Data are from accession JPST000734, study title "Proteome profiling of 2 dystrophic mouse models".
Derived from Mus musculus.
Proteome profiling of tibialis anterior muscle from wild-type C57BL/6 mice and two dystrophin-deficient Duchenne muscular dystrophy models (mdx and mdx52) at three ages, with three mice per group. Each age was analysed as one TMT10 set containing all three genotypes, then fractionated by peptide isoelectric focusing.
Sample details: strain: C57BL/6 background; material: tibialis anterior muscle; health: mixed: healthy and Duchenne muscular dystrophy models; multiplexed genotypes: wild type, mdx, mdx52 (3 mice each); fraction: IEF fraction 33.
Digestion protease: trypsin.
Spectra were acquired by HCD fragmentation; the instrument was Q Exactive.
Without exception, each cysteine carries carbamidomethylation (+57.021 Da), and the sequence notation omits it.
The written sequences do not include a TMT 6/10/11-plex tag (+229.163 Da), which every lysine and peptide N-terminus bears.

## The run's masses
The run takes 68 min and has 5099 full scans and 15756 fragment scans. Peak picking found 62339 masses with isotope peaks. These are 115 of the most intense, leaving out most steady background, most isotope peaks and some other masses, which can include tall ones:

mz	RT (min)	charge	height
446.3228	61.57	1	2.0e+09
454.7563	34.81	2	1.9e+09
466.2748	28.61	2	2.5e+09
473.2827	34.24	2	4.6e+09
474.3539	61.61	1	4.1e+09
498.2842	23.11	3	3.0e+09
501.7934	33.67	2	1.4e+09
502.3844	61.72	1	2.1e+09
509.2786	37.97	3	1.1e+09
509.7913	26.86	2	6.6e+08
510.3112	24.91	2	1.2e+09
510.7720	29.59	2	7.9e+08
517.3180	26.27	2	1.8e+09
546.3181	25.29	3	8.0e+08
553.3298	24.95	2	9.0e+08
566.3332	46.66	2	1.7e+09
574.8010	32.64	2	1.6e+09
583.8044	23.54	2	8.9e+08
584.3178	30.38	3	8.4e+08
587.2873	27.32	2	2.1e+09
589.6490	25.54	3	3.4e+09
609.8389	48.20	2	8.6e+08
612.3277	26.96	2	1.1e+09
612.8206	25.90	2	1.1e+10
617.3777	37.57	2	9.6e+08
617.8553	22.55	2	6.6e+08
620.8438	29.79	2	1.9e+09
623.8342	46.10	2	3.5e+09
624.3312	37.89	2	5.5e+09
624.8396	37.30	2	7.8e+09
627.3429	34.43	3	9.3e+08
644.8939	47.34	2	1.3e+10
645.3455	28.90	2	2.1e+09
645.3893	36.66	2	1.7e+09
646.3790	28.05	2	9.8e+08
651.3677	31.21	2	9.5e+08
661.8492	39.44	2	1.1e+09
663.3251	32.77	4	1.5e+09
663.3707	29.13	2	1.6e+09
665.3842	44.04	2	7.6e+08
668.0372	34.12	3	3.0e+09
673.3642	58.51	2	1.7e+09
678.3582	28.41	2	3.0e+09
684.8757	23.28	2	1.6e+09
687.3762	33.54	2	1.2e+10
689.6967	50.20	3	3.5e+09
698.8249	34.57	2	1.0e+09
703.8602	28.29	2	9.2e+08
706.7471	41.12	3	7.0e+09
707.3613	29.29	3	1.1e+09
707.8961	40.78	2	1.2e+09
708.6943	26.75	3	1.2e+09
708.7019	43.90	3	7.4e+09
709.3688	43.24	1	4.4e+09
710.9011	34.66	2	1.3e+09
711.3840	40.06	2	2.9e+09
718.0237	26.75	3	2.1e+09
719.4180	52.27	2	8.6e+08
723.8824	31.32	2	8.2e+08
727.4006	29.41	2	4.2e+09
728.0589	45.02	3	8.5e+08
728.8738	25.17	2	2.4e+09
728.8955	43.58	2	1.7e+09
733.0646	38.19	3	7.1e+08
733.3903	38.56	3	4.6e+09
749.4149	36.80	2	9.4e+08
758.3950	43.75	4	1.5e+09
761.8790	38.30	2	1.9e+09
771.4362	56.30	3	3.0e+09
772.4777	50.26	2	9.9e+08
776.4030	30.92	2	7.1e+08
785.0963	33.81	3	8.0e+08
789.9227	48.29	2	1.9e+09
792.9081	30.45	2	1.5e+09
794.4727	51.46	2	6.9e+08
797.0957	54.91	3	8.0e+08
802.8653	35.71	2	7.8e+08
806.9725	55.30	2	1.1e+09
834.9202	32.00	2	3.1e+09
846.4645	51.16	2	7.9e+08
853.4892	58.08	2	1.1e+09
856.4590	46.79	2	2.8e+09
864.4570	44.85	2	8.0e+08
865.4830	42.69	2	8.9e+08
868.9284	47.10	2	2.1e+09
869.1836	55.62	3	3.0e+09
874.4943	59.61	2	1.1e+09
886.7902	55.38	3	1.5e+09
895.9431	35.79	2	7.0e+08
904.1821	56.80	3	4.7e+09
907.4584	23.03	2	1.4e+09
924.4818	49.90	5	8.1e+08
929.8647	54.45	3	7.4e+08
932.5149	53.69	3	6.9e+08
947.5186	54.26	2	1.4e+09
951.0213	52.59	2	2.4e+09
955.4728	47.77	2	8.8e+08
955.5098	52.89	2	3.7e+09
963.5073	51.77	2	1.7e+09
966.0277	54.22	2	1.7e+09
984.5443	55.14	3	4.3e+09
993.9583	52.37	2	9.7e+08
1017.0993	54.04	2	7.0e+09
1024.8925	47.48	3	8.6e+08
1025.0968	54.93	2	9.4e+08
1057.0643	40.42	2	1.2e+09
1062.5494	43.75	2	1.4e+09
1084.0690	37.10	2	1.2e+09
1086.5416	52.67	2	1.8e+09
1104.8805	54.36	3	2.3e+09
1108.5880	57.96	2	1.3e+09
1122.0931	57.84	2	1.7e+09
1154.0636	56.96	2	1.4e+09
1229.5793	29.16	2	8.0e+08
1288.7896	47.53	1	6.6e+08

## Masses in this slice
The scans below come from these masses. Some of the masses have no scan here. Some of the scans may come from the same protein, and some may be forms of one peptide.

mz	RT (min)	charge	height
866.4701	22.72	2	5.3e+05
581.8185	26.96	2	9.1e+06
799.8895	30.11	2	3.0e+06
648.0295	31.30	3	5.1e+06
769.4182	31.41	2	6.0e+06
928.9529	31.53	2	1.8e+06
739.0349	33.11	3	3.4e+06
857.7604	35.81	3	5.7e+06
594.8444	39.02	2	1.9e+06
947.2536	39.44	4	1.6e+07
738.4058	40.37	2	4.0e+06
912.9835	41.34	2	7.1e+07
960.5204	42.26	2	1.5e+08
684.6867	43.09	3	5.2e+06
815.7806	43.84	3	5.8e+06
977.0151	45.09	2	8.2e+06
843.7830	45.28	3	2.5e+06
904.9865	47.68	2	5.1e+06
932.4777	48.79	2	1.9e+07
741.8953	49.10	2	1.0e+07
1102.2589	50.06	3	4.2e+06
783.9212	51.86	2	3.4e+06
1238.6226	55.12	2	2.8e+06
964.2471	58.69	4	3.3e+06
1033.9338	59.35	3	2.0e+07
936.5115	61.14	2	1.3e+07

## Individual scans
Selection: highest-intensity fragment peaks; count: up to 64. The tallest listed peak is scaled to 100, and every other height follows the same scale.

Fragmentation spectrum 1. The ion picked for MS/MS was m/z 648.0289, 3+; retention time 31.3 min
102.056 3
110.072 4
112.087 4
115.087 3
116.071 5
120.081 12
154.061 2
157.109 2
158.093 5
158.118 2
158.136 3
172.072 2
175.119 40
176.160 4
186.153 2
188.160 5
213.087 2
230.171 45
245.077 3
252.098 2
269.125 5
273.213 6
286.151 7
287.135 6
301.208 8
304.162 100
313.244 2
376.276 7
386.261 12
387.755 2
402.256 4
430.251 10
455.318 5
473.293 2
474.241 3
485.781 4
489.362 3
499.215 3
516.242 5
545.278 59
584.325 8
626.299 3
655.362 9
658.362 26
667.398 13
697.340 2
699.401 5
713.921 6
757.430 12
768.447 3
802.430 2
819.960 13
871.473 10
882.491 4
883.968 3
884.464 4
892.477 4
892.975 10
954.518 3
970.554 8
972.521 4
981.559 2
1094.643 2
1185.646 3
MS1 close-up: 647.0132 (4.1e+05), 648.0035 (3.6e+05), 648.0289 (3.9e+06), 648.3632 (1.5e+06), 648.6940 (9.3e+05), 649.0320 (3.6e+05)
Proposed peptide: AEDIVNTPKPDER (prob. 99%)
Protein: Alpha-actinin-2 (Actn2, Q9JI91)
Fragment assignments: Imm-E 102.056; Imm-R-NH3 112.087; y1-H2O 157.109; y1-NH3 158.093; y1 175.119; int. PD 213.087; whole tag 230.171; int. ED 245.077; a1 273.213; y2-H2O 286.151; y2-NH3 287.135; b1 301.208; y2 304.162; a2 402.256; b2 430.251; int. PK 455.318; y6^2+ 485.781; y4-NH3 499.215; y4 516.242; b3 545.278; y8-H2O^2+ 584.325; b4 658.362; int. PKPD 667.398; y10^2+ 699.401; b9^2+ 713.921; b5 757.430; b11^2+ 819.960; b6 871.473; b7-H2O 954.518; y6 970.554; b7 972.521; y8 1185.646

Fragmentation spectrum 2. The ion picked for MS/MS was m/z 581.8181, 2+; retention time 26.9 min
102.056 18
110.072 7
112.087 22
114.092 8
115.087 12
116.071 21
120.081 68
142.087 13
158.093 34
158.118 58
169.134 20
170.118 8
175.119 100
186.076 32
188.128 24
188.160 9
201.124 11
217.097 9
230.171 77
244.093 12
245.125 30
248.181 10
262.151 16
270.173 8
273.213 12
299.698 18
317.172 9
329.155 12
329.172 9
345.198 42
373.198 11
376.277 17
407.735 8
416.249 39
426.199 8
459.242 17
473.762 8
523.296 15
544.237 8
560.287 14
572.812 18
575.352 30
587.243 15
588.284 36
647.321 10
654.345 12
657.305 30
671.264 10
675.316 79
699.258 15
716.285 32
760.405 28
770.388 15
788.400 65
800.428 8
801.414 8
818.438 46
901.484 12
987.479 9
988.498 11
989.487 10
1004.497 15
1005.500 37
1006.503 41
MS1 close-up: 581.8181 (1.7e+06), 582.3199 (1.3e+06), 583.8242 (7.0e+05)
Proposed peptide: DNESLISR (prob. 99%)
Protein: Acetylcholinesterase (Ache, P21836)
Fragment assignments: Imm-E 102.056; Imm-R-NH3 112.087; y1-NH3 158.093; y1 175.119; int. SL 201.124; whole tag 230.171; int. NE 244.093; y2-NH3 245.125; y2 262.151; b1 345.198; b2 459.242; a3 560.287; prec-H2O^2+ 572.812; y5 575.352; b3 588.284; a4 647.321; b4-H2O 657.305; b4 675.316; a5 760.405; b5-H2O 770.388; b5 788.400; y7-H2O 800.428; y7-NH3 801.414; y7 818.438; b6 901.484

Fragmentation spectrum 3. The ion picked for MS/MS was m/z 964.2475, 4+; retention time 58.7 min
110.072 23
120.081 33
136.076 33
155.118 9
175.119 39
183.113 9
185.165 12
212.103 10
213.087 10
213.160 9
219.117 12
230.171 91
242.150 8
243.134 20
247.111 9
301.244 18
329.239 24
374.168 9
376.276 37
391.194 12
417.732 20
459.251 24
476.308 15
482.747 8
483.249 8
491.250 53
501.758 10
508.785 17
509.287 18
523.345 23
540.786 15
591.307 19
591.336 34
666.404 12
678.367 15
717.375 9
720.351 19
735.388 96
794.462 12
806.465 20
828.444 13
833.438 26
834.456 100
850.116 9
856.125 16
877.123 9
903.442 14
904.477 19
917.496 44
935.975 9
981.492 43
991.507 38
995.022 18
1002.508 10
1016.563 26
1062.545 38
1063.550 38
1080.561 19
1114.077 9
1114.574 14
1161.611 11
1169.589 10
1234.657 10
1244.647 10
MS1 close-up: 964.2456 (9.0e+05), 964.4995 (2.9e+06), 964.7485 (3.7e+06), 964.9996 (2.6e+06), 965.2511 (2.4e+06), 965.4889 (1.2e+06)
Proposed peptide: VFDSGVM[Oxidation]VIELQTHKEEEM[Oxidation]VASALETVSER (prob. 99%)
Protein: Vacuolar protein-sorting-associated protein 36 (Vps36, Q91XD6)
Fragment assignments: Imm-H 110.072; Imm-F 120.081; y1 175.119; int. VI-CO 185.165; int. VI 213.160; int. VM[Oxidation]-CO 219.117; whole tag 230.171; int. LQ 242.150; int. IE 243.134; int. VM[Oxidation] 247.111; a1 301.244; b1 329.239; y3-NH3 374.168; y3 391.194; b2 476.308; y5 591.307; b3 591.336; b4 678.367; b5-H2O 717.375; y6 720.351; b5 735.388; a6 806.465; y7 833.438; b6 834.456; y8 904.477; b7-CH4SO 917.496; b7 981.492; y9 991.507; b8-CH4SO 1016.563; y10 1062.545; y10 13C 1063.550; b8 1080.561; y11 1161.611; y12-CH4SO 1244.647

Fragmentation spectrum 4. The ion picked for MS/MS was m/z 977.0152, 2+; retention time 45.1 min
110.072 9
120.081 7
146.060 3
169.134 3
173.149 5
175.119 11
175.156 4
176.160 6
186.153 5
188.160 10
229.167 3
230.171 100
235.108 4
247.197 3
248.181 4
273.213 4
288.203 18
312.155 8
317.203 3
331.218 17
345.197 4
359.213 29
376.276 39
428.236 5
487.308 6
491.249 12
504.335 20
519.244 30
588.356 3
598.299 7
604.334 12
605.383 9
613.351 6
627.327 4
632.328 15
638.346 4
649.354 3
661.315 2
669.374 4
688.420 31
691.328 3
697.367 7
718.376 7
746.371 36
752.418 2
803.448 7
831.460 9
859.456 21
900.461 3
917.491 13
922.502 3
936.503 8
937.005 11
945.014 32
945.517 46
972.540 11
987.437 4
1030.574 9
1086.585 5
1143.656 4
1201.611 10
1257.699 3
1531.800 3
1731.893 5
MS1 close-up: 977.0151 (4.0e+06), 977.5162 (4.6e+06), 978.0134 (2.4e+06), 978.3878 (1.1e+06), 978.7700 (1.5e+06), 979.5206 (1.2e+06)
Proposed peptide: ECLNLLNDM[Oxidation]TQK (prob. 99%)
Protein: Nucleoporin NDC1 (Ndc1, Q8VCB1)
Fragment assignments: whole tag 230.171; a1 331.218; b1 359.213; y1 376.276; y2-NH3 487.308; y6^2+ 491.249; y2 504.335; b2 519.244; y3-NH3 588.356; y8^2+ 604.334; y3 605.383; b3 632.328; y4-CH4SO 688.420; a4 718.376; b4 746.371; y4 752.418; y5-CH4SO 803.448; a5 831.460; b5 859.456; y6-CH4SO 917.491; prec-CH4SO^2+ 945.014; prec-CH4SO^2+ 13C 945.517; b6 972.540; y7-CH4SO 1030.574; b7 1086.585; y8-CH4SO 1143.656; b8 1201.611; y9-CH4SO 1257.699

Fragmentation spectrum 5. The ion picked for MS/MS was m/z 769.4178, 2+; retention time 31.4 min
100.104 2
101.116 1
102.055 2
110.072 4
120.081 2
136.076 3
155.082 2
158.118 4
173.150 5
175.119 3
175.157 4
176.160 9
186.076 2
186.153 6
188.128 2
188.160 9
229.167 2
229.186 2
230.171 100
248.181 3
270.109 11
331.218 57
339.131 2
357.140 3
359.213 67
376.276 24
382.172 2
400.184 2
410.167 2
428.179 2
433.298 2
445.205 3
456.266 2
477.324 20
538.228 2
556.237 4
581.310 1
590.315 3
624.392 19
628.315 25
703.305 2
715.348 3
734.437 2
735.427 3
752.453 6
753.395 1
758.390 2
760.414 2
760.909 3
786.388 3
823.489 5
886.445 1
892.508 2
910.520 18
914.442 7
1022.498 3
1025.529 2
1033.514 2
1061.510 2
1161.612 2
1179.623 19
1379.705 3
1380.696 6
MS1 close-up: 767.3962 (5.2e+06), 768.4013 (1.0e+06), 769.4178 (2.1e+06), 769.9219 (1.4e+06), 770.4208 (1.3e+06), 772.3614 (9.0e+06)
Proposed peptide: EPGDSAQFTK (prob. 99%)
Protein: Protein fem-1 homolog A-A (Fem1aa, Q9Z2G1)
Fragment assignments: Imm-E 102.055; Imm-F 120.081; int. PG 155.082; whole tag 230.171; int. PGD 270.109; a1 331.218; int. PGDS 357.140; b1 359.213; y1 376.276; int. PGDSA 428.179; b2 456.266; y2 477.324; int. PGDSAQ 556.237; y9-H2O^2+ 581.310; y9^2+ 590.315; y3 624.392; b4 628.315; b5 715.348; y4-H2O 734.437; y4-NH3 735.427; y4 752.453; a6 758.390; prec-H2O^2+ 760.414; prec-NH3^2+ 760.909; b6 786.388; y5 823.489; a7 886.445; y6-H2O 892.508; y6 910.520; b7 914.442; a8 1033.514; b8 1061.510; y9-H2O 1161.612; y9 1179.623

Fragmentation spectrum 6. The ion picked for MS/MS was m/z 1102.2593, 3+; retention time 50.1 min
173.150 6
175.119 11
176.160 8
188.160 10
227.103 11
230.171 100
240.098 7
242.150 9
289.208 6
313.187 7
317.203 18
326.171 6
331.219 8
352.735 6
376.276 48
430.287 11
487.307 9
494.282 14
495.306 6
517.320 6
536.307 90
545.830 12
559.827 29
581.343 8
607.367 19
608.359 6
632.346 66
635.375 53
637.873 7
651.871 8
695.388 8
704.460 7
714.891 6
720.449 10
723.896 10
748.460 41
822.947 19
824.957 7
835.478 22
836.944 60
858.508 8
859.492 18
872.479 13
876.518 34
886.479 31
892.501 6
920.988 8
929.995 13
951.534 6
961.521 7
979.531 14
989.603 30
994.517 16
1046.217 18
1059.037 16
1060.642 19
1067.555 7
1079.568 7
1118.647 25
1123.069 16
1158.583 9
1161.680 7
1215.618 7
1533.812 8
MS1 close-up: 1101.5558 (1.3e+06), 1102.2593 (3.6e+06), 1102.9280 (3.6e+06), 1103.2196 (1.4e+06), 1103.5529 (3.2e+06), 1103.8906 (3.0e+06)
Proposed peptide: SLSDKEPSSGPEVSEEQALQLVCK (prob. 99%)
Protein: Ubiquitin conjugation factor E4 B (Ube4b, Q9ES00)
Fragment assignments: int. EP 227.103; whole tag 230.171; int. LQ 242.150; a1 289.208; int. QAL 313.187; b1 317.203; int. PEV 326.171; y1 376.276; b2 430.287; int. KE 487.307; b5^2+ 495.306; b3 517.320; y2 536.307; b6^2+ 559.827; b7^2+ 608.359; b4 632.346; y3 635.375; b8^2+ 651.871; b9^2+ 695.388; b10-H2O^2+ 714.891; b10^2+ 723.896; y4 748.460; b12^2+ 836.944; y5-NH3 859.492; y5 876.518; b13^2+ 886.479; b14-H2O^2+ 920.988; b14^2+ 929.995; b5 989.603; b15^2+ 994.517; b16^2+ 1059.037; y7 1060.642; b6 1118.647; b17^2+ 1123.069; b18^2+ 1158.583; y11 1533.812

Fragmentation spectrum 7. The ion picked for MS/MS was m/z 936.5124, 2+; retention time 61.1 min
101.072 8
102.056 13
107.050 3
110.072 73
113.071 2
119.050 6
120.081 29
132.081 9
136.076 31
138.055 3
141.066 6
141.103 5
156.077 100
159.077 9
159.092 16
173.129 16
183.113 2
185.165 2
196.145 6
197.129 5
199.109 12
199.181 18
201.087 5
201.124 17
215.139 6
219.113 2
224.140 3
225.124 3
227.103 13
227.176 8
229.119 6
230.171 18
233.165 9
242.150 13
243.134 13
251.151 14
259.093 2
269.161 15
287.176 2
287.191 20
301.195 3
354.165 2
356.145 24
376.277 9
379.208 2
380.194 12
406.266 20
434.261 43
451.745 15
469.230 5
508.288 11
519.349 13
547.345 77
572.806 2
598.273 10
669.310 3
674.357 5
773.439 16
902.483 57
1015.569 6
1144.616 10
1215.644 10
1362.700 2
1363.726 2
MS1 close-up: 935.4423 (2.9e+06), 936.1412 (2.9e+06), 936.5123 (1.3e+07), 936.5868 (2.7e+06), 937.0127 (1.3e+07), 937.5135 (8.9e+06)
Proposed peptide: GFIPEELEAFIQLH (prob. 99%)
Protein: Protein fem-1 homolog A-A (Fem1aa, Q9Z2G1) (or a close relative)
Fragment assignments: Imm-Q 101.072; Imm-E 102.056; Imm-H 110.072; Imm-F 120.081; y1 156.077; int. PE-CO 199.109; int. EA 201.087; int. EL-CO 215.139; int. AF 219.113; int. EL-H2O 225.124; int. PE 227.103; whole tag 230.171; int. IQ 242.150; int. EL 243.134; y2-H2O 251.151; int. EE 259.093; y2 269.161; b1 287.191; int. PEE 356.145; y3-H2O 379.208; y3-NH3 380.194; a2 406.266; b2 434.261; int. IPEE 469.230; a3 519.349; b3 547.345; int. PEELE 598.273; int. PEELEA 669.310; b5 773.439; b6 902.483; b7 1015.569; b8 1144.616; b9 1215.644

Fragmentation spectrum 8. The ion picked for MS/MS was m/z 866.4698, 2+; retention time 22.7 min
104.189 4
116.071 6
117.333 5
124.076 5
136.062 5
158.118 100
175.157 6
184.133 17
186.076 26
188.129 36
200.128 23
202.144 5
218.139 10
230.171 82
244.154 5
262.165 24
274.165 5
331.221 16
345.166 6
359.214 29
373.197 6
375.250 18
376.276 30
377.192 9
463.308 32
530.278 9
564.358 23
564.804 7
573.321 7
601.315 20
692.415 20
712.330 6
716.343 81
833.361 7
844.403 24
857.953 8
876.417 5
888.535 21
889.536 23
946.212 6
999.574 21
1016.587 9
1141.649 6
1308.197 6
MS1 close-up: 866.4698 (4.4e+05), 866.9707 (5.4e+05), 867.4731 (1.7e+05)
Proposed peptide: EGNADQPVQTSK (prob. 99%)
Protein: REST corepressor 3 (Rcor3, Q6PGA0)
Fragment assignments: whole tag 230.171; a1 331.221; b1 359.214; y1 376.276; y2 463.308; b3 530.278; y3 564.358; a4 573.321; b4 601.315; y4 692.415; b5 716.343; b6 844.403; prec-NH3^2+ 857.953; y6 888.535; y6 13C 889.536; y7-NH3 999.574; y7 1016.587

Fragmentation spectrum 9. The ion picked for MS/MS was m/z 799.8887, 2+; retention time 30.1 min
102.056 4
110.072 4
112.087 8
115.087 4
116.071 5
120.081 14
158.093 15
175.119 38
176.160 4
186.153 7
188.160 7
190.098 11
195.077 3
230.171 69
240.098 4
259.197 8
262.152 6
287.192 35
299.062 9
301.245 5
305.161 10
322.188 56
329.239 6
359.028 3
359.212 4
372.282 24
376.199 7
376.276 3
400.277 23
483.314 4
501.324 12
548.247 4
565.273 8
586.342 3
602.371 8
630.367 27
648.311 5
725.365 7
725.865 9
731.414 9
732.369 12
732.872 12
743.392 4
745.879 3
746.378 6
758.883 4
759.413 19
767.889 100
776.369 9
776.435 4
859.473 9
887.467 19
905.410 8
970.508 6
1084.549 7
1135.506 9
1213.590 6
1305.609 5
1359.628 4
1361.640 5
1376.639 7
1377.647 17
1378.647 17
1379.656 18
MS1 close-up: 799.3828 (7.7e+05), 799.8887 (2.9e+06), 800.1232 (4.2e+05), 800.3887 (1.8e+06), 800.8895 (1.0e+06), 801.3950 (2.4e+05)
Proposed peptide: GITQ[Deamidated]EQM[Oxidation]NEFR (prob. 99%)
Protein: Alpha-actinin-2 (Actn2, Q9JI91)
Fragment assignments: Imm-E 102.056; Imm-R-NH3 112.087; Imm-F 120.081; y1-NH3 158.093; y1 175.119; whole tag 230.171; a1 259.197; b1 287.192; y2-NH3 305.161; y2 322.188; a2 372.282; b2 400.277; b3-H2O 483.314; b3 501.324; y4-NH3 548.247; y4 565.273; a4 602.371; b4 630.367; y5-CH4SO 648.311; a5 731.414; b5 759.413; prec-CH4SO^2+ 767.889; y6-CH4SO 776.369; a6 859.473; b6 887.467; y7-CH4SO 905.410; b7-CH4SO 970.508; b8-CH4SO 1084.549; y9-CH4SO 1135.506; b9-CH4SO 1213.590

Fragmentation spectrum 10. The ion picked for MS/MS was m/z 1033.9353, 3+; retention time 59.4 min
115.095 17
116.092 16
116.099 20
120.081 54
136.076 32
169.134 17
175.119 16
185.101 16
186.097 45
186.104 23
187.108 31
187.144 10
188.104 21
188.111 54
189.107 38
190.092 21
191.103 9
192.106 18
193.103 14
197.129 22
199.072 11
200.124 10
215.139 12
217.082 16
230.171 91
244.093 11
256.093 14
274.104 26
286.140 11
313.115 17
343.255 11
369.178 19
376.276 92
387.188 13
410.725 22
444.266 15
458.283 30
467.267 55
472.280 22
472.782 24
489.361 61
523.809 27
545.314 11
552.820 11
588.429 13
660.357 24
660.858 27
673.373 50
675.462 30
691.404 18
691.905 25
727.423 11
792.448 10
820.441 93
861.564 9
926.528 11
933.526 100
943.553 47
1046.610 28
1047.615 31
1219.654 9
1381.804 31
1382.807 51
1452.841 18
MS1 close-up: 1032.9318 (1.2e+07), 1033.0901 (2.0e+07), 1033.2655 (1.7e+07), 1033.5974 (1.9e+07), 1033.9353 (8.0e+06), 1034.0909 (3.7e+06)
Proposed peptide: IDSQFLIGDTLLVAPVLEPGKQER selected as M+3 (prob. 90%)
Protein: Myogenesis-regulating glycosidase (Myorg, Q69ZQ1)
Fragment assignments: Imm-F 120.081; y1 175.119; whole tag 230.171; int. GDT-H2O 256.093; int. GDT 274.104; int. IGD 286.140; b1 343.255; int. IGDT 387.188; b2 458.283; y6^2+ 472.280; y6^2+ 13C 472.782; b3 545.314; b4 673.373; y10^2+ 691.404; y10^2+ 13C 691.905; a5 792.448; b5 820.441; y6-NH3 926.528; b6 933.526; y6 943.553; b7 1046.610; b7 13C 1047.615; y10 1381.804; y10 13C 1382.807; y11 1452.841

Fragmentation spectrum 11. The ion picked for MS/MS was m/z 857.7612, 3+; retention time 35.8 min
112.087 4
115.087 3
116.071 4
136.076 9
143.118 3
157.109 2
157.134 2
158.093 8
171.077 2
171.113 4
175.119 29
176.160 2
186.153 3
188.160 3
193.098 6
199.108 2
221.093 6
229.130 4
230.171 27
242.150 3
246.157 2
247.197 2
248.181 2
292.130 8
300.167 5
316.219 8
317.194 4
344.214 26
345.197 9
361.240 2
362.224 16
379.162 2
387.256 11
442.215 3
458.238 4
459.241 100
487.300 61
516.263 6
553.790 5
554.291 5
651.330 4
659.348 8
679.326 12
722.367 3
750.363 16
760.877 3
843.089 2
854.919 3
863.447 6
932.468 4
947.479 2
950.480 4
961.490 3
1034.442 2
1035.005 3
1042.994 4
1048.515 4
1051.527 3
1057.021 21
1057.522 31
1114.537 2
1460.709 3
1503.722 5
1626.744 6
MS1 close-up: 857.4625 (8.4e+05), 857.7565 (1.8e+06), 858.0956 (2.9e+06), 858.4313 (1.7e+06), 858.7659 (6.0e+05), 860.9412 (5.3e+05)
Proposed peptide: NN[Deamidated]GYAISTPTSEQYRGDGIAAR (prob. 98%)
Protein: 2-oxoisovalerate dehydrogenase subunit alpha, mitochondrial (Bckdha, P50136)
Fragment assignments: Imm-R-NH3 112.087; Imm-Y 136.076; int. GI-CO 143.118; y1-H2O 157.109; y1-NH3 158.093; int. GI 171.113; y1 175.119; int. GY-CO 193.098; int. TP 199.108; int. GY 221.093; y2-NH3 229.130; whole tag 230.171; int. GIA 242.150; y2 246.157; int. QY 292.130; y3-NH3 300.167; a1 316.219; y3 317.194; b1 344.214; b2-NH3 442.215; b2 459.241; y5 487.300; b3 516.263; y10^2+ 553.790; y10^2+ 13C 554.291; a4 651.330; y7 659.348; b4 679.326; a5 722.367; b5 750.363; y14^2+ 760.877; y16^2+ 854.919; b6 863.447; b7-H2O 932.468; b7 950.480; y9-NH3 961.490; b17^2+ 1042.994; y20-NH3^2+ 1048.515; b8 1051.527; y20^2+ 1057.021; y20^2+ 13C 1057.522; y21^2+ 1114.537; y14-NH3 1503.722

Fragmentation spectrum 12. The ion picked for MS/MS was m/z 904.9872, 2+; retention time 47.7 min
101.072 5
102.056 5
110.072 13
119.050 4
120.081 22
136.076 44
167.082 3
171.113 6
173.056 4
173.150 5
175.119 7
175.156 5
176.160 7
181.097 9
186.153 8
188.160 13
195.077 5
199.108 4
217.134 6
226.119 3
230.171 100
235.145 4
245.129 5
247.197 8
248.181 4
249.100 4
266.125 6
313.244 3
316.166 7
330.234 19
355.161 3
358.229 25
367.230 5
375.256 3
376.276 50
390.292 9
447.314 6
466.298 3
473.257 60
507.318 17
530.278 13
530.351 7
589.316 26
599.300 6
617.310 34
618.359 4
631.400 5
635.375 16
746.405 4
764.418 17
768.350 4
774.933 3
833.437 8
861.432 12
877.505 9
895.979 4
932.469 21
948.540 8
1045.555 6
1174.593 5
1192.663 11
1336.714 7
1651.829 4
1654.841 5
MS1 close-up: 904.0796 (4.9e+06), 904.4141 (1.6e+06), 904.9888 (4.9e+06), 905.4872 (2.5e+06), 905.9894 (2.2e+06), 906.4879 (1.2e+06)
Proposed peptide: QDGSPFAIEQMK (prob. 99%)
Protein: 3-hydroxyisobutyryl-CoA hydrolase, mitochondrial (Hibch, Q8QZS1)
Fragment assignments: Imm-Q 101.072; Imm-E 102.056; Imm-F 120.081; int. DG 173.056; int. PF-CO 217.134; whole tag 230.171; int. PF 245.129; int. PFA 316.166; a1 330.234; b1 358.229; y1 376.276; b2 473.257; y2 507.318; b3 530.278; a4 589.316; b4-H2O 599.300; b4 617.310; y3 635.375; y4-H2O 746.405; y4 764.418; a6 833.437; b6 861.432; y5 877.505; prec-H2O^2+ 895.979; b7 932.469; y6 948.540; b8 1045.555; b9 1174.593; y8 1192.663; y10 1336.714

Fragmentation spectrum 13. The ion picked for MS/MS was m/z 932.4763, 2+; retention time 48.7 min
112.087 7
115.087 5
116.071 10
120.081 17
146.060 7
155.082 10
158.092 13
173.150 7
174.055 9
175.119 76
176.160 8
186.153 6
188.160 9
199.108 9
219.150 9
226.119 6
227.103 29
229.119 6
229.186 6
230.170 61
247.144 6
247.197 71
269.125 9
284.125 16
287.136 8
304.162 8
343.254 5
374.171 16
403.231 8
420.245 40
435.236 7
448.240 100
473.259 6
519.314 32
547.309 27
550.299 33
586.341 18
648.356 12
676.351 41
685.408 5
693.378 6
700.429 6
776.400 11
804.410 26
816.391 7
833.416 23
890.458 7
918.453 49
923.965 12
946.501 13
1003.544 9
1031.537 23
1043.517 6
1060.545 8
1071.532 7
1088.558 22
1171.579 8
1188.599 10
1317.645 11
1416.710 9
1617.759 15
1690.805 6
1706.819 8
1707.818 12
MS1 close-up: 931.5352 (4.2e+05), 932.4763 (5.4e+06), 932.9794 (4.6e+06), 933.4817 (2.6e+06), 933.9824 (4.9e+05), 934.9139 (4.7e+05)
Proposed peptide: W[Dioxidation]VEQNLGPEFVER (prob. 90%)
Protein: 5'(3')-deoxyribonucleotidase, cytosolic type (Nt5c, Q9JM14)
Fragment assignments: Imm-R-NH3 112.087; Imm-F 120.081; int. GP 155.082; y1-NH3 158.092; y1 175.119; int. PE-CO 199.108; int. FV-CO 219.150; int. PE 227.103; int. VE 229.119; whole tag 230.170; int. FV 247.144; int. GPE 284.125; y2-NH3 287.136; y2 304.162; int. PEF 374.171; y3 403.231; a1 420.245; b1 448.240; a2 519.314; b2 547.309; y4 550.299; a3 648.356; b3 676.351; y6 776.400; b4 804.410; y7-NH3 816.391; y7 833.416; a5 890.458; b5 918.453; prec-NH3^2+ 923.965; y8 946.501; a6 1003.544; b6 1031.537; y9-NH3 1043.517; y9 1060.545; b7-NH3 1071.532; b7 1088.558; y10-NH3 1171.579; y10 1188.599; y11 1317.645; y12 1416.710

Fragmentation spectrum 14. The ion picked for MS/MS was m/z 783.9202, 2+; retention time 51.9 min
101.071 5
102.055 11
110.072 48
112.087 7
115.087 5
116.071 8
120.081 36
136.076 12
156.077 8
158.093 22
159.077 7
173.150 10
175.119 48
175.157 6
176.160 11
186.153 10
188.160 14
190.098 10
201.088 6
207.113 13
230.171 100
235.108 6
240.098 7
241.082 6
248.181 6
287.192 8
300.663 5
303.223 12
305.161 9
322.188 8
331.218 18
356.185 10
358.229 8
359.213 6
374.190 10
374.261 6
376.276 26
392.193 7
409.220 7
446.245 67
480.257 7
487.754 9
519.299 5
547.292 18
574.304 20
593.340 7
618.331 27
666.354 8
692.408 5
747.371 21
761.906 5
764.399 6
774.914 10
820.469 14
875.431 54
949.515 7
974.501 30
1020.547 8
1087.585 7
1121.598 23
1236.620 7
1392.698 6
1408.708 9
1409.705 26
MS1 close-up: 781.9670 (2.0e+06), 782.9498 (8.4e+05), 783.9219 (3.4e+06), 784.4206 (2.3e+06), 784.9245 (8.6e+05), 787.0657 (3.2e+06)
Proposed peptide: TDTAEQVIASFR (prob. 99%)
Protein: Alpha-actinin-2 (Actn2, Q9JI91)
Fragment assignments: Imm-Q 101.071; Imm-E 102.055; Imm-R-NH3 112.087; Imm-F 120.081; y1-NH3 158.093; int. AS 159.077; y1 175.119; int. AE 201.088; int. SF-CO 207.113; whole tag 230.171; int. SF 235.108; a1 303.223; y2-NH3 305.161; y2 322.188; b1 331.218; y3-NH3 392.193; y3 409.220; b2 446.245; y4 480.257; a3 519.299; b3 547.292; y5 593.340; b4 618.331; y6 692.408; b5 747.371; prec-H2O^2+ 774.914; y7 820.469; b6 875.431; y8 949.515; b7 974.501; y9 1020.547; b8 1087.585; y10 1121.598; y11 1236.620

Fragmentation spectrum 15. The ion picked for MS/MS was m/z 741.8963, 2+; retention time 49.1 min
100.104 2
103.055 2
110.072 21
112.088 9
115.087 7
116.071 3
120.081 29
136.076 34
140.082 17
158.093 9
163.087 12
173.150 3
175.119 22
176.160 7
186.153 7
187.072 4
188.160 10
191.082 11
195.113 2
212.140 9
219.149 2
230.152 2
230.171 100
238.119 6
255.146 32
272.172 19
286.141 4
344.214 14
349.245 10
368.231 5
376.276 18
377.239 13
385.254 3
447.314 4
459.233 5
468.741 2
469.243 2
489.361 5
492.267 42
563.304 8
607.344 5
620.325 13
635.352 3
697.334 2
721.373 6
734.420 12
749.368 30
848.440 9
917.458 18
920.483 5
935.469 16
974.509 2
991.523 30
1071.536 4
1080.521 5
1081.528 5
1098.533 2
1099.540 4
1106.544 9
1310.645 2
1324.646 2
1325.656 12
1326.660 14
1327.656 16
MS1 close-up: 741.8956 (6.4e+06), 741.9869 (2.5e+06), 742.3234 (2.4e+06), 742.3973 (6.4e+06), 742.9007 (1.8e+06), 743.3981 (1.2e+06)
Proposed peptide: FDAGEVSYLPR (prob. 99%)
Protein: Myogenesis-regulating glycosidase (Myorg, Q69ZQ1)
Fragment assignments: Imm-R-NH3 112.088; Imm-F 120.081; Imm-Y 136.076; y1-NH3 158.093; y1 175.119; int. DA 187.072; whole tag 230.171; y2-NH3 255.146; y2 272.172; int. GEV 286.141; a1 349.245; y3-NH3 368.231; b1 377.239; y3 385.254; b2 492.267; b3 563.304; b4 620.325; y5 635.352; a5 721.373; y6 734.420; b5 749.368; b6 848.440; b7-H2O 917.458; y8 920.483; b7 935.469; y9 991.523; b8-H2O 1080.521; b8-H2O 13C 1081.528; b8 1098.533; y10 1106.544

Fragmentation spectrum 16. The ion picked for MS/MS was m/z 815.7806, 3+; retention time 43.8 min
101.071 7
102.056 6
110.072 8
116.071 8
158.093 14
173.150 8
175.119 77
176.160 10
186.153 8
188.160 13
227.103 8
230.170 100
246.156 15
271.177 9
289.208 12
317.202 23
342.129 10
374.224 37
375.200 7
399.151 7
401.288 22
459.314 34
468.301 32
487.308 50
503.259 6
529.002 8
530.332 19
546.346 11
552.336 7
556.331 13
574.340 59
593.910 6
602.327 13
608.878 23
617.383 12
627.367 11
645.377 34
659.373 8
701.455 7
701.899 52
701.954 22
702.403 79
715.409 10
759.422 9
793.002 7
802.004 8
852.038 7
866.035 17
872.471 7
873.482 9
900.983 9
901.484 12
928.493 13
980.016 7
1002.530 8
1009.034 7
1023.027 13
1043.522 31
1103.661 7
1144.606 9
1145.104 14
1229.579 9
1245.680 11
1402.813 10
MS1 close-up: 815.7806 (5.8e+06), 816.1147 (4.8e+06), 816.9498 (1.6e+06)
Proposed peptide: SGLSAGPEN[Deamidated]GELSKEELIR (prob. 99%)
Protein: Signal recognition particle receptor subunit alpha (Srpra, Q9DBG7)
Fragment assignments: Imm-E 102.056; y1-NH3 158.093; y1 175.119; int. PE 227.103; whole tag 230.170; y2-NH3 271.177; a1 289.208; b1 317.202; int. PEN[Deamidated] 342.129; b2 374.224; int. GPEN[Deamidated] 399.151; y3 401.288; a3 459.314; b3 487.308; y4 530.332; a4 546.346; y7^2+ 552.336; b4-H2O 556.331; b4 574.340; y8^2+ 608.878; a5 617.383; b5-H2O 627.367; b5 645.377; y5 659.373; b6 702.403; y11^2+ 759.422; y13^2+ 872.471; y14^2+ 900.983; y14^2+ 13C 901.484; b8 928.493; y16^2+ 980.016; b16^2+ 1023.027; b9 1043.522; y7 1103.661; b11 1229.579; y10 1402.813

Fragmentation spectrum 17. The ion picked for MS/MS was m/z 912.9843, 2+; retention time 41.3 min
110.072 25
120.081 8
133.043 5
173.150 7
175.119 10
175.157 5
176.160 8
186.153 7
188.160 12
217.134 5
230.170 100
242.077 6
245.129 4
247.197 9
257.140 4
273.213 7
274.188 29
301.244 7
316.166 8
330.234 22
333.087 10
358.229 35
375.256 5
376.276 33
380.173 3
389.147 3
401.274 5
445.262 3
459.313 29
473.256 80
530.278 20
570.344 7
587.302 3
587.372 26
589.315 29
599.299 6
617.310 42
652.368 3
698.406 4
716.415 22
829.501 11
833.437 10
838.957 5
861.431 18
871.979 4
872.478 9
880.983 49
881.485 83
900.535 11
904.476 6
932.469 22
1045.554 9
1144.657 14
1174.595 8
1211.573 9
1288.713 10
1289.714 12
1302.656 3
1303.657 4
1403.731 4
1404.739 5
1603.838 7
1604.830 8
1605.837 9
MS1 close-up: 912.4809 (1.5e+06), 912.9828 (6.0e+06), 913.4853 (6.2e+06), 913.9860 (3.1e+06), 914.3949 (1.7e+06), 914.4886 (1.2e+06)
Compared with scan 12, this peptide measures about 15.99 Da heavier. Shared peaks include that scan's b2, b3, b4, b6, b7, b8, b9 and y1.
Proposed peptide: QDGSPFAIEQM[Oxidation]K (prob. 99%)
Protein: 3-hydroxyisobutyryl-CoA hydrolase, mitochondrial (Hibch, Q8QZS1)
Fragment assignments: Imm-F 120.081; whole tag 230.170; int. PFA 316.166; a1 330.234; b1 358.229; y1 376.276; a2 445.262; y2-CH4SO 459.313; b2 473.256; b3 530.278; y3-CH4SO 587.372; a4 589.315; b4-H2O 599.299; b4 617.310; y4-CH4SO 716.415; y5-CH4SO 829.501; a6 833.437; b6 861.431; prec-CH4SO^2+ 880.983; prec-CH4SO^2+ 13C 881.485; y6-CH4SO 900.535; prec-NH3^2+ 904.476; b7 932.469; b8 1045.554; y8-CH4SO 1144.657; b9 1174.595; y10-CH4SO 1288.713; y10-CH4SO 13C 1289.714; b10 1302.656; b10 13C 1303.657; y11-CH4SO 1403.731; y11-CH4SO 13C 1404.739

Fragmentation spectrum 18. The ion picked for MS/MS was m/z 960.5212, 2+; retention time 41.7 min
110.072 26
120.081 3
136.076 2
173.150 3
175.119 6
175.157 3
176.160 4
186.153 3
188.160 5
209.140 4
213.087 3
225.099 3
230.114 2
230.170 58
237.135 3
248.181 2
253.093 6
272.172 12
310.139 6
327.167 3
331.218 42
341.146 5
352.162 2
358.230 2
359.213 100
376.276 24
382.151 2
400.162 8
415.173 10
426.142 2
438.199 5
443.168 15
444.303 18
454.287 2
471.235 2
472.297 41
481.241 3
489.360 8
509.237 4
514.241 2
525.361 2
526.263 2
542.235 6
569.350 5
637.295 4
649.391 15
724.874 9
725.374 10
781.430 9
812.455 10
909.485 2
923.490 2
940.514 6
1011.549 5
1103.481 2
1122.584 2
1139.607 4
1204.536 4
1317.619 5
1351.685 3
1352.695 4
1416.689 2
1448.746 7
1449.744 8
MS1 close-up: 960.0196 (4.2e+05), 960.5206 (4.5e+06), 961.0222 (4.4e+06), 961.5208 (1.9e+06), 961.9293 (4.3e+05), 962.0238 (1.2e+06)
Proposed peptide: ELPPDQAQYCIK (prob. 99%)
Protein: Alpha-actinin-2 (Actn2, Q9JI91)
Fragment assignments: Imm-Y 136.076; int. PD 213.087; whole tag 230.170; int. PPD 310.139; a1 331.218; int. PDQ 341.146; b1 359.213; y1 376.276; int. PPDQ 438.199; a2 444.303; b2-H2O 454.287; b2 472.297; y2 489.360; int. PPDQA 509.237; b3 569.350; int. PPDQAQ 637.295; y3 649.391; y10^2+ 724.874; y10^2+ 13C 725.374; b5 781.430; y4 812.455; b6 909.485; y5-NH3 923.490; y5 940.514; y6 1011.549; y7-NH3 1122.584; y7 1139.607; y9 1351.685; y9 13C 1352.695; y10 1448.746; y10 13C 1449.744

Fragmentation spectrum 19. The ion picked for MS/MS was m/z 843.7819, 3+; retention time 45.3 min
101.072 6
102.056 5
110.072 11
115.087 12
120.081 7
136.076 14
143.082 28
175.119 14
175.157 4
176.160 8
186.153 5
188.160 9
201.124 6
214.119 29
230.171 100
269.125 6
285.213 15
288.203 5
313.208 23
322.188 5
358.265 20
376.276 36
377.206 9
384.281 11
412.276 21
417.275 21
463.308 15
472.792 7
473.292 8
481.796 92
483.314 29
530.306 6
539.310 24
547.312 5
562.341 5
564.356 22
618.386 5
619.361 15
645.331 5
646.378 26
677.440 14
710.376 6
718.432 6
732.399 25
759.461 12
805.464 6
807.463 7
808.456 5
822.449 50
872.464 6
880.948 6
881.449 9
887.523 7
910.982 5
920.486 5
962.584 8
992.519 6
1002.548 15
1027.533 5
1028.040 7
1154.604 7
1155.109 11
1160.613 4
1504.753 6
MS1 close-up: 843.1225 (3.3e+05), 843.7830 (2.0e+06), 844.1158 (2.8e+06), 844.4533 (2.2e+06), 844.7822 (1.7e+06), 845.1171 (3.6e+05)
Proposed peptide: M[Oxidation]VAYLQDSALDDERLTSK (prob. 99%)
Protein: GRB10-interacting GYF protein 2 (Gigyf2, Q6Y7W8)
Fragment assignments: Imm-Q 101.072; Imm-E 102.056; Imm-Y 136.076; whole tag 230.171; y1-H2O 358.265; y1 376.276; b1 377.206; b2-CH4SO 412.276; y5^2+ 417.275; y2 463.308; y6-H2O^2+ 472.792; y6-H2O^2+ 13C 473.292; y6^2+ 481.796; b3-CH4SO 483.314; y7-H2O^2+ 530.306; y7^2+ 539.310; b3 547.312; y3 564.356; b4-CH4SO 646.378; y4 677.440; b4 710.376; y11^2+ 732.399; b5-CH4SO 759.461; prec-CH4SO^3+ 822.449; b6-CH4SO 887.523; y6 962.584; b7-CH4SO 1002.548; y16^2+ 1027.533; y16^2+ 13C 1028.040; b9-CH4SO 1160.613

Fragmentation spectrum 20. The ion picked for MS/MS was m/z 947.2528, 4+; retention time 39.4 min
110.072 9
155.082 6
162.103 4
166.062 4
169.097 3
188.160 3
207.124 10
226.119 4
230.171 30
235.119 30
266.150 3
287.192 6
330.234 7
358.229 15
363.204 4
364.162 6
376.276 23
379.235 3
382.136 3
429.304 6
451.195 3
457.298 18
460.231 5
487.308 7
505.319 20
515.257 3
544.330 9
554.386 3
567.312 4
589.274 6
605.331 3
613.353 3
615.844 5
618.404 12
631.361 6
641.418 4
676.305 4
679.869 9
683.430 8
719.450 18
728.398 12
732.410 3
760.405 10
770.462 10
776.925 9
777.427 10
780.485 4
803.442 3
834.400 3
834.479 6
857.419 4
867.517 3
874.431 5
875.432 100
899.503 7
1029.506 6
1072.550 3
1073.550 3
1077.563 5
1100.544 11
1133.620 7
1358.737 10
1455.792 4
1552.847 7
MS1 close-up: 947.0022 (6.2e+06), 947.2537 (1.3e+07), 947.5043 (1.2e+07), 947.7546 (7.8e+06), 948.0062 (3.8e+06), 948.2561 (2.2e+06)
Proposed peptide: GAVSSEDPGAPHESPVKEPPPALENDTLEK selected as M+1 (prob. 99%)
Protein: Transforming, acidic coiled-coil containing protein 2 (Tacc2, E9Q8T1)
Fragment assignments: Imm-H 110.072; int. PG 155.082; int. AP 169.097; int. PH-CO 207.124; int. PGA 226.119; whole tag 230.171; int. PH 235.119; int. PPA 266.150; b1 287.192; a2 330.234; b2 358.229; int. PPPA 363.204; int. PHE 364.162; y1 376.276; int. PPAL 379.235; a3 429.304; int. PHES 451.195; b3 457.298; int. PGAPH 460.231; y2-H2O 487.308; y2 505.319; b4 544.330; int. PVK 554.386; int. PGAPHE 589.274; int. PPPALE 605.331; b5-H2O 613.353; y3 618.404; b5 631.361; int. SPVK 641.418; y10^2+ 679.869; int. PVKE 683.430; y4 719.450; y11^2+ 728.398; a6 732.410; b6 760.405; y12^2+ 776.925; y12^2+ 13C 777.427; int. PVKEP 780.485; y5 834.479; b7-H2O 857.419; b7 875.432; b9 1029.506; a10 1072.550; a10 13C 1073.550; y7 1077.563; b10 1100.544; y10 1358.737; y11 1455.792; y12 1552.847

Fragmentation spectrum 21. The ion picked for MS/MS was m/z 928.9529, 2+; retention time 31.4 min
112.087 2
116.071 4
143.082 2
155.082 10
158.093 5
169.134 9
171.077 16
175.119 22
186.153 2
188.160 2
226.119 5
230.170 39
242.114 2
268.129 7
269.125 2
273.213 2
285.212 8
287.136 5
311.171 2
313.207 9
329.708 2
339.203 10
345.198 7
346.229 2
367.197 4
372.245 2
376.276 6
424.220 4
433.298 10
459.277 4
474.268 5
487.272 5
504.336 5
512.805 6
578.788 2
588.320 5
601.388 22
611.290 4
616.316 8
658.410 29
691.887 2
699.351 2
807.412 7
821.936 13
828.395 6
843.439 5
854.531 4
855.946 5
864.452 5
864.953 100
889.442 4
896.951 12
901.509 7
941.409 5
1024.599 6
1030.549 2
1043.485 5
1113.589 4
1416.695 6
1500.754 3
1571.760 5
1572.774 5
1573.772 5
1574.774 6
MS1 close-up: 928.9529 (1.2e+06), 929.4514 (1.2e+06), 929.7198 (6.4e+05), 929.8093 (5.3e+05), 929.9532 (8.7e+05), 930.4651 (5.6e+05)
Proposed peptide: M[Oxidation]SSEM[Oxidation]ETNIVAVER (prob. 90%)
Protein: Multidrug resistance-associated protein 1 (Abcc1, O35379)
Fragment assignments: Imm-R-NH3 112.087; y1-NH3 158.093; y1 175.119; whole tag 230.170; y2-NH3 287.136; y4 474.268; b3-CH4SO 487.272; b4-CH4SO 616.316; prec-CH4SO^2+ 896.951; y8 901.509; y9 1030.549; y10-CH4SO 1113.589; y13-CH4SO 1416.695

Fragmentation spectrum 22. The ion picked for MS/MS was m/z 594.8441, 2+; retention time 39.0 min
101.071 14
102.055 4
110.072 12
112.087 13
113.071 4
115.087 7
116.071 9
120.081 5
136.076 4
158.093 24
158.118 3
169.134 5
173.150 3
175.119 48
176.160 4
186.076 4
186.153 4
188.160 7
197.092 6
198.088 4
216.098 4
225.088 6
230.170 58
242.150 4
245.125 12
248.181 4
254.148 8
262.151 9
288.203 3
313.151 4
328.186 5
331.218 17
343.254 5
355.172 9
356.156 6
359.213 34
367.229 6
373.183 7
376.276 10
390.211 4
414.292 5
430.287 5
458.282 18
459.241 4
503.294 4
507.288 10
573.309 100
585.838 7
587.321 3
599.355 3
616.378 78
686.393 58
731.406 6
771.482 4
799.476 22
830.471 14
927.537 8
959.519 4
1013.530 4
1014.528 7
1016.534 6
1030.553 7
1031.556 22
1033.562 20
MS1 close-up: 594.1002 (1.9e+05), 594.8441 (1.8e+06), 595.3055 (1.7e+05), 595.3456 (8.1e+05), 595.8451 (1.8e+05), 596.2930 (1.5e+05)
Proposed peptide: EVDLLQSR (prob. 99%)
Protein: TGF-beta-activated kinase 1 and MAP3K7-binding protein 3 (Tab3, Q571K4)
Fragment assignments: Imm-Q 101.071; Imm-E 102.055; Imm-R-NH3 112.087; y1-NH3 158.093; y1 175.119; int. QS-H2O 198.088; int. QS 216.098; whole tag 230.170; int. LQ 242.150; y2-NH3 245.125; y2 262.151; int. VDL 328.186; a1 331.218; b1 359.213; y3-NH3 373.183; y3 390.211; a2 430.287; b2 458.282; y4 503.294; b3 573.309; prec-H2O^2+ 585.838; y5-NH3 599.355; y5 616.378; b4 686.393; y6 731.406; a5 771.482; b5 799.476; y7 830.471; b6 927.537

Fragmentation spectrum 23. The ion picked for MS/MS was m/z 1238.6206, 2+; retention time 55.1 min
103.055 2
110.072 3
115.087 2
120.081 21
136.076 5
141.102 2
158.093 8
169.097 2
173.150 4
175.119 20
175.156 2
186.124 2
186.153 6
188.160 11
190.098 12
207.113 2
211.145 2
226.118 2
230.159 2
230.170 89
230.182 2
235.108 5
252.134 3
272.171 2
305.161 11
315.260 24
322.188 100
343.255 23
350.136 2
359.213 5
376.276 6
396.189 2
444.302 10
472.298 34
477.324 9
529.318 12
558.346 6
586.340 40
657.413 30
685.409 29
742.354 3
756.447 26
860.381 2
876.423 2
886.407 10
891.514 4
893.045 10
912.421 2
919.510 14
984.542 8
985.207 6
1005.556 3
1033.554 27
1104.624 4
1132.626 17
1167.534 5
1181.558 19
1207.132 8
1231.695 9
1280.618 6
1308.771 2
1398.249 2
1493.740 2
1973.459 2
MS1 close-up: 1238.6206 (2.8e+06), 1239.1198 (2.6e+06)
Proposed peptide: LEGGVAYNVVPATM[Oxidation]SASFDFR (prob. 99%)
Protein: Aminoacylase-1 (Acy1, Q99JW2)
Fragment assignments: Imm-F 120.081; Imm-Y 136.076; int. PA-CO 141.102; y1-NH3 158.093; int. PA 169.097; y1 175.119; int. AY-CO 207.113; whole tag 230.170; int. AY 235.108; y2-NH3 305.161; a1 315.260; y2 322.188; b1 343.255; int. SFD 350.136; a2 444.302; b2 472.298; b3 529.318; a4 558.346; b4 586.340; a5 657.413; b5 685.409; y6 742.354; b6 756.447; a7 891.514; y8-CH4SO 912.421; b7 919.510; a8 1005.556; b8 1033.554; a9 1104.624; b9 1132.626; y11-CH4SO 1181.558; b10 1231.695; y14-CH4SO 1493.740

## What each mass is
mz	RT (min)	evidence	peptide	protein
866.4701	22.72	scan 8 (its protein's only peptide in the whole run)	EGNADQPVQTSK	Rcor3 (rests on one peptide)
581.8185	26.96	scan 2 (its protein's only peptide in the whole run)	DNESLISR	Ache (rests on one peptide)
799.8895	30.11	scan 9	GITQ[Deamidated]EQM[Oxidation]NEFR	Actn2
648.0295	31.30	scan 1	AEDIVNTPKPDER	Actn2
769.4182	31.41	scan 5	EPGDSAQFTK	Fem1aa
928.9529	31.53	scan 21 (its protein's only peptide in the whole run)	M[Oxidation]SSEM[Oxidation]ETNIVAVER	Abcc1 (rests on one peptide)
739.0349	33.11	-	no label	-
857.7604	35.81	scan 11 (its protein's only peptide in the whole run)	NN[Deamidated]GYAISTPTSEQYRGDGIAAR	Bckdha (rests on one peptide)
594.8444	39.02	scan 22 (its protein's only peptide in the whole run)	EVDLLQSR	Tab3 (rests on one peptide)
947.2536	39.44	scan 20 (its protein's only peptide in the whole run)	GAVSSEDPGAPHESPVKEPPPALENDTLEK selected as M+1	Tacc2 (rests on one peptide)
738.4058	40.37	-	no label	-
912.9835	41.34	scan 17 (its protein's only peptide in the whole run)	QDGSPFAIEQM[Oxidation]K	Hibch (rests on one peptide)
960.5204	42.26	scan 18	ELPPDQAQYCIK	Actn2
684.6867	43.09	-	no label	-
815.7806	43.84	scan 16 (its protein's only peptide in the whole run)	SGLSAGPEN[Deamidated]GELSKEELIR	Srpra (rests on one peptide)
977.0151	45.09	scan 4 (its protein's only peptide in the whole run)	ECLNLLNDM[Oxidation]TQK	Ndc1 (rests on one peptide)
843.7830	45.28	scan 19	M[Oxidation]VAYLQDSALDDERLTSK	Gigyf2
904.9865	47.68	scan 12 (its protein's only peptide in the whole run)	QDGSPFAIEQMK	Hibch (rests on one peptide)
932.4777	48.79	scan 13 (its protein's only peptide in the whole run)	W[Dioxidation]VEQNLGPEFVER	Nt5c (rests on one peptide)
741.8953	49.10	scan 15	FDAGEVSYLPR	Myorg
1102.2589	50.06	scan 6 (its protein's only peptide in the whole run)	SLSDKEPSSGPEVSEEQALQLVCK	Ube4b (rests on one peptide)
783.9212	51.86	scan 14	TDTAEQVIASFR	Actn2
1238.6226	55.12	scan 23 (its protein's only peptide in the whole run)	LEGGVAYNVVPATM[Oxidation]SASFDFR	Acy1 (rests on one peptide)
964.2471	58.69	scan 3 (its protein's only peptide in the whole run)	VFDSGVM[Oxidation]VIELQTHKEEEM[Oxidation]VASALETVSER	Vps36 (rests on one peptide)
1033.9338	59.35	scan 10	IDSQFLIGDTLLVAPVLEPGKQER selected as M+3	Myorg
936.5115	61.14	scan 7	GFIPEELEAFIQLH	Fem1aa (or a close relative)

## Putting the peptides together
- Scans 1, 9, 14 and 18: 4 peptides of Alpha-actinin-2 (Actn2, Q9JI91). These scans cover residues 231-243, 749-759, 825-836 and 853-864 of its 894 residues.
- Scans 5 and 7: 2 peptides of Protein fem-1 homolog A-A (Fem1aa, Q9Z2G1). These scans cover residues 469-478 and 641-654 of its 654 residues. 1 of the peptides could also come from a close relative.
- Scans 10 and 15: 2 peptides of Myogenesis-regulating glycosidase (Myorg, Q69ZQ1). These scans cover residues 461-471 and 652-675 of its 716 residues.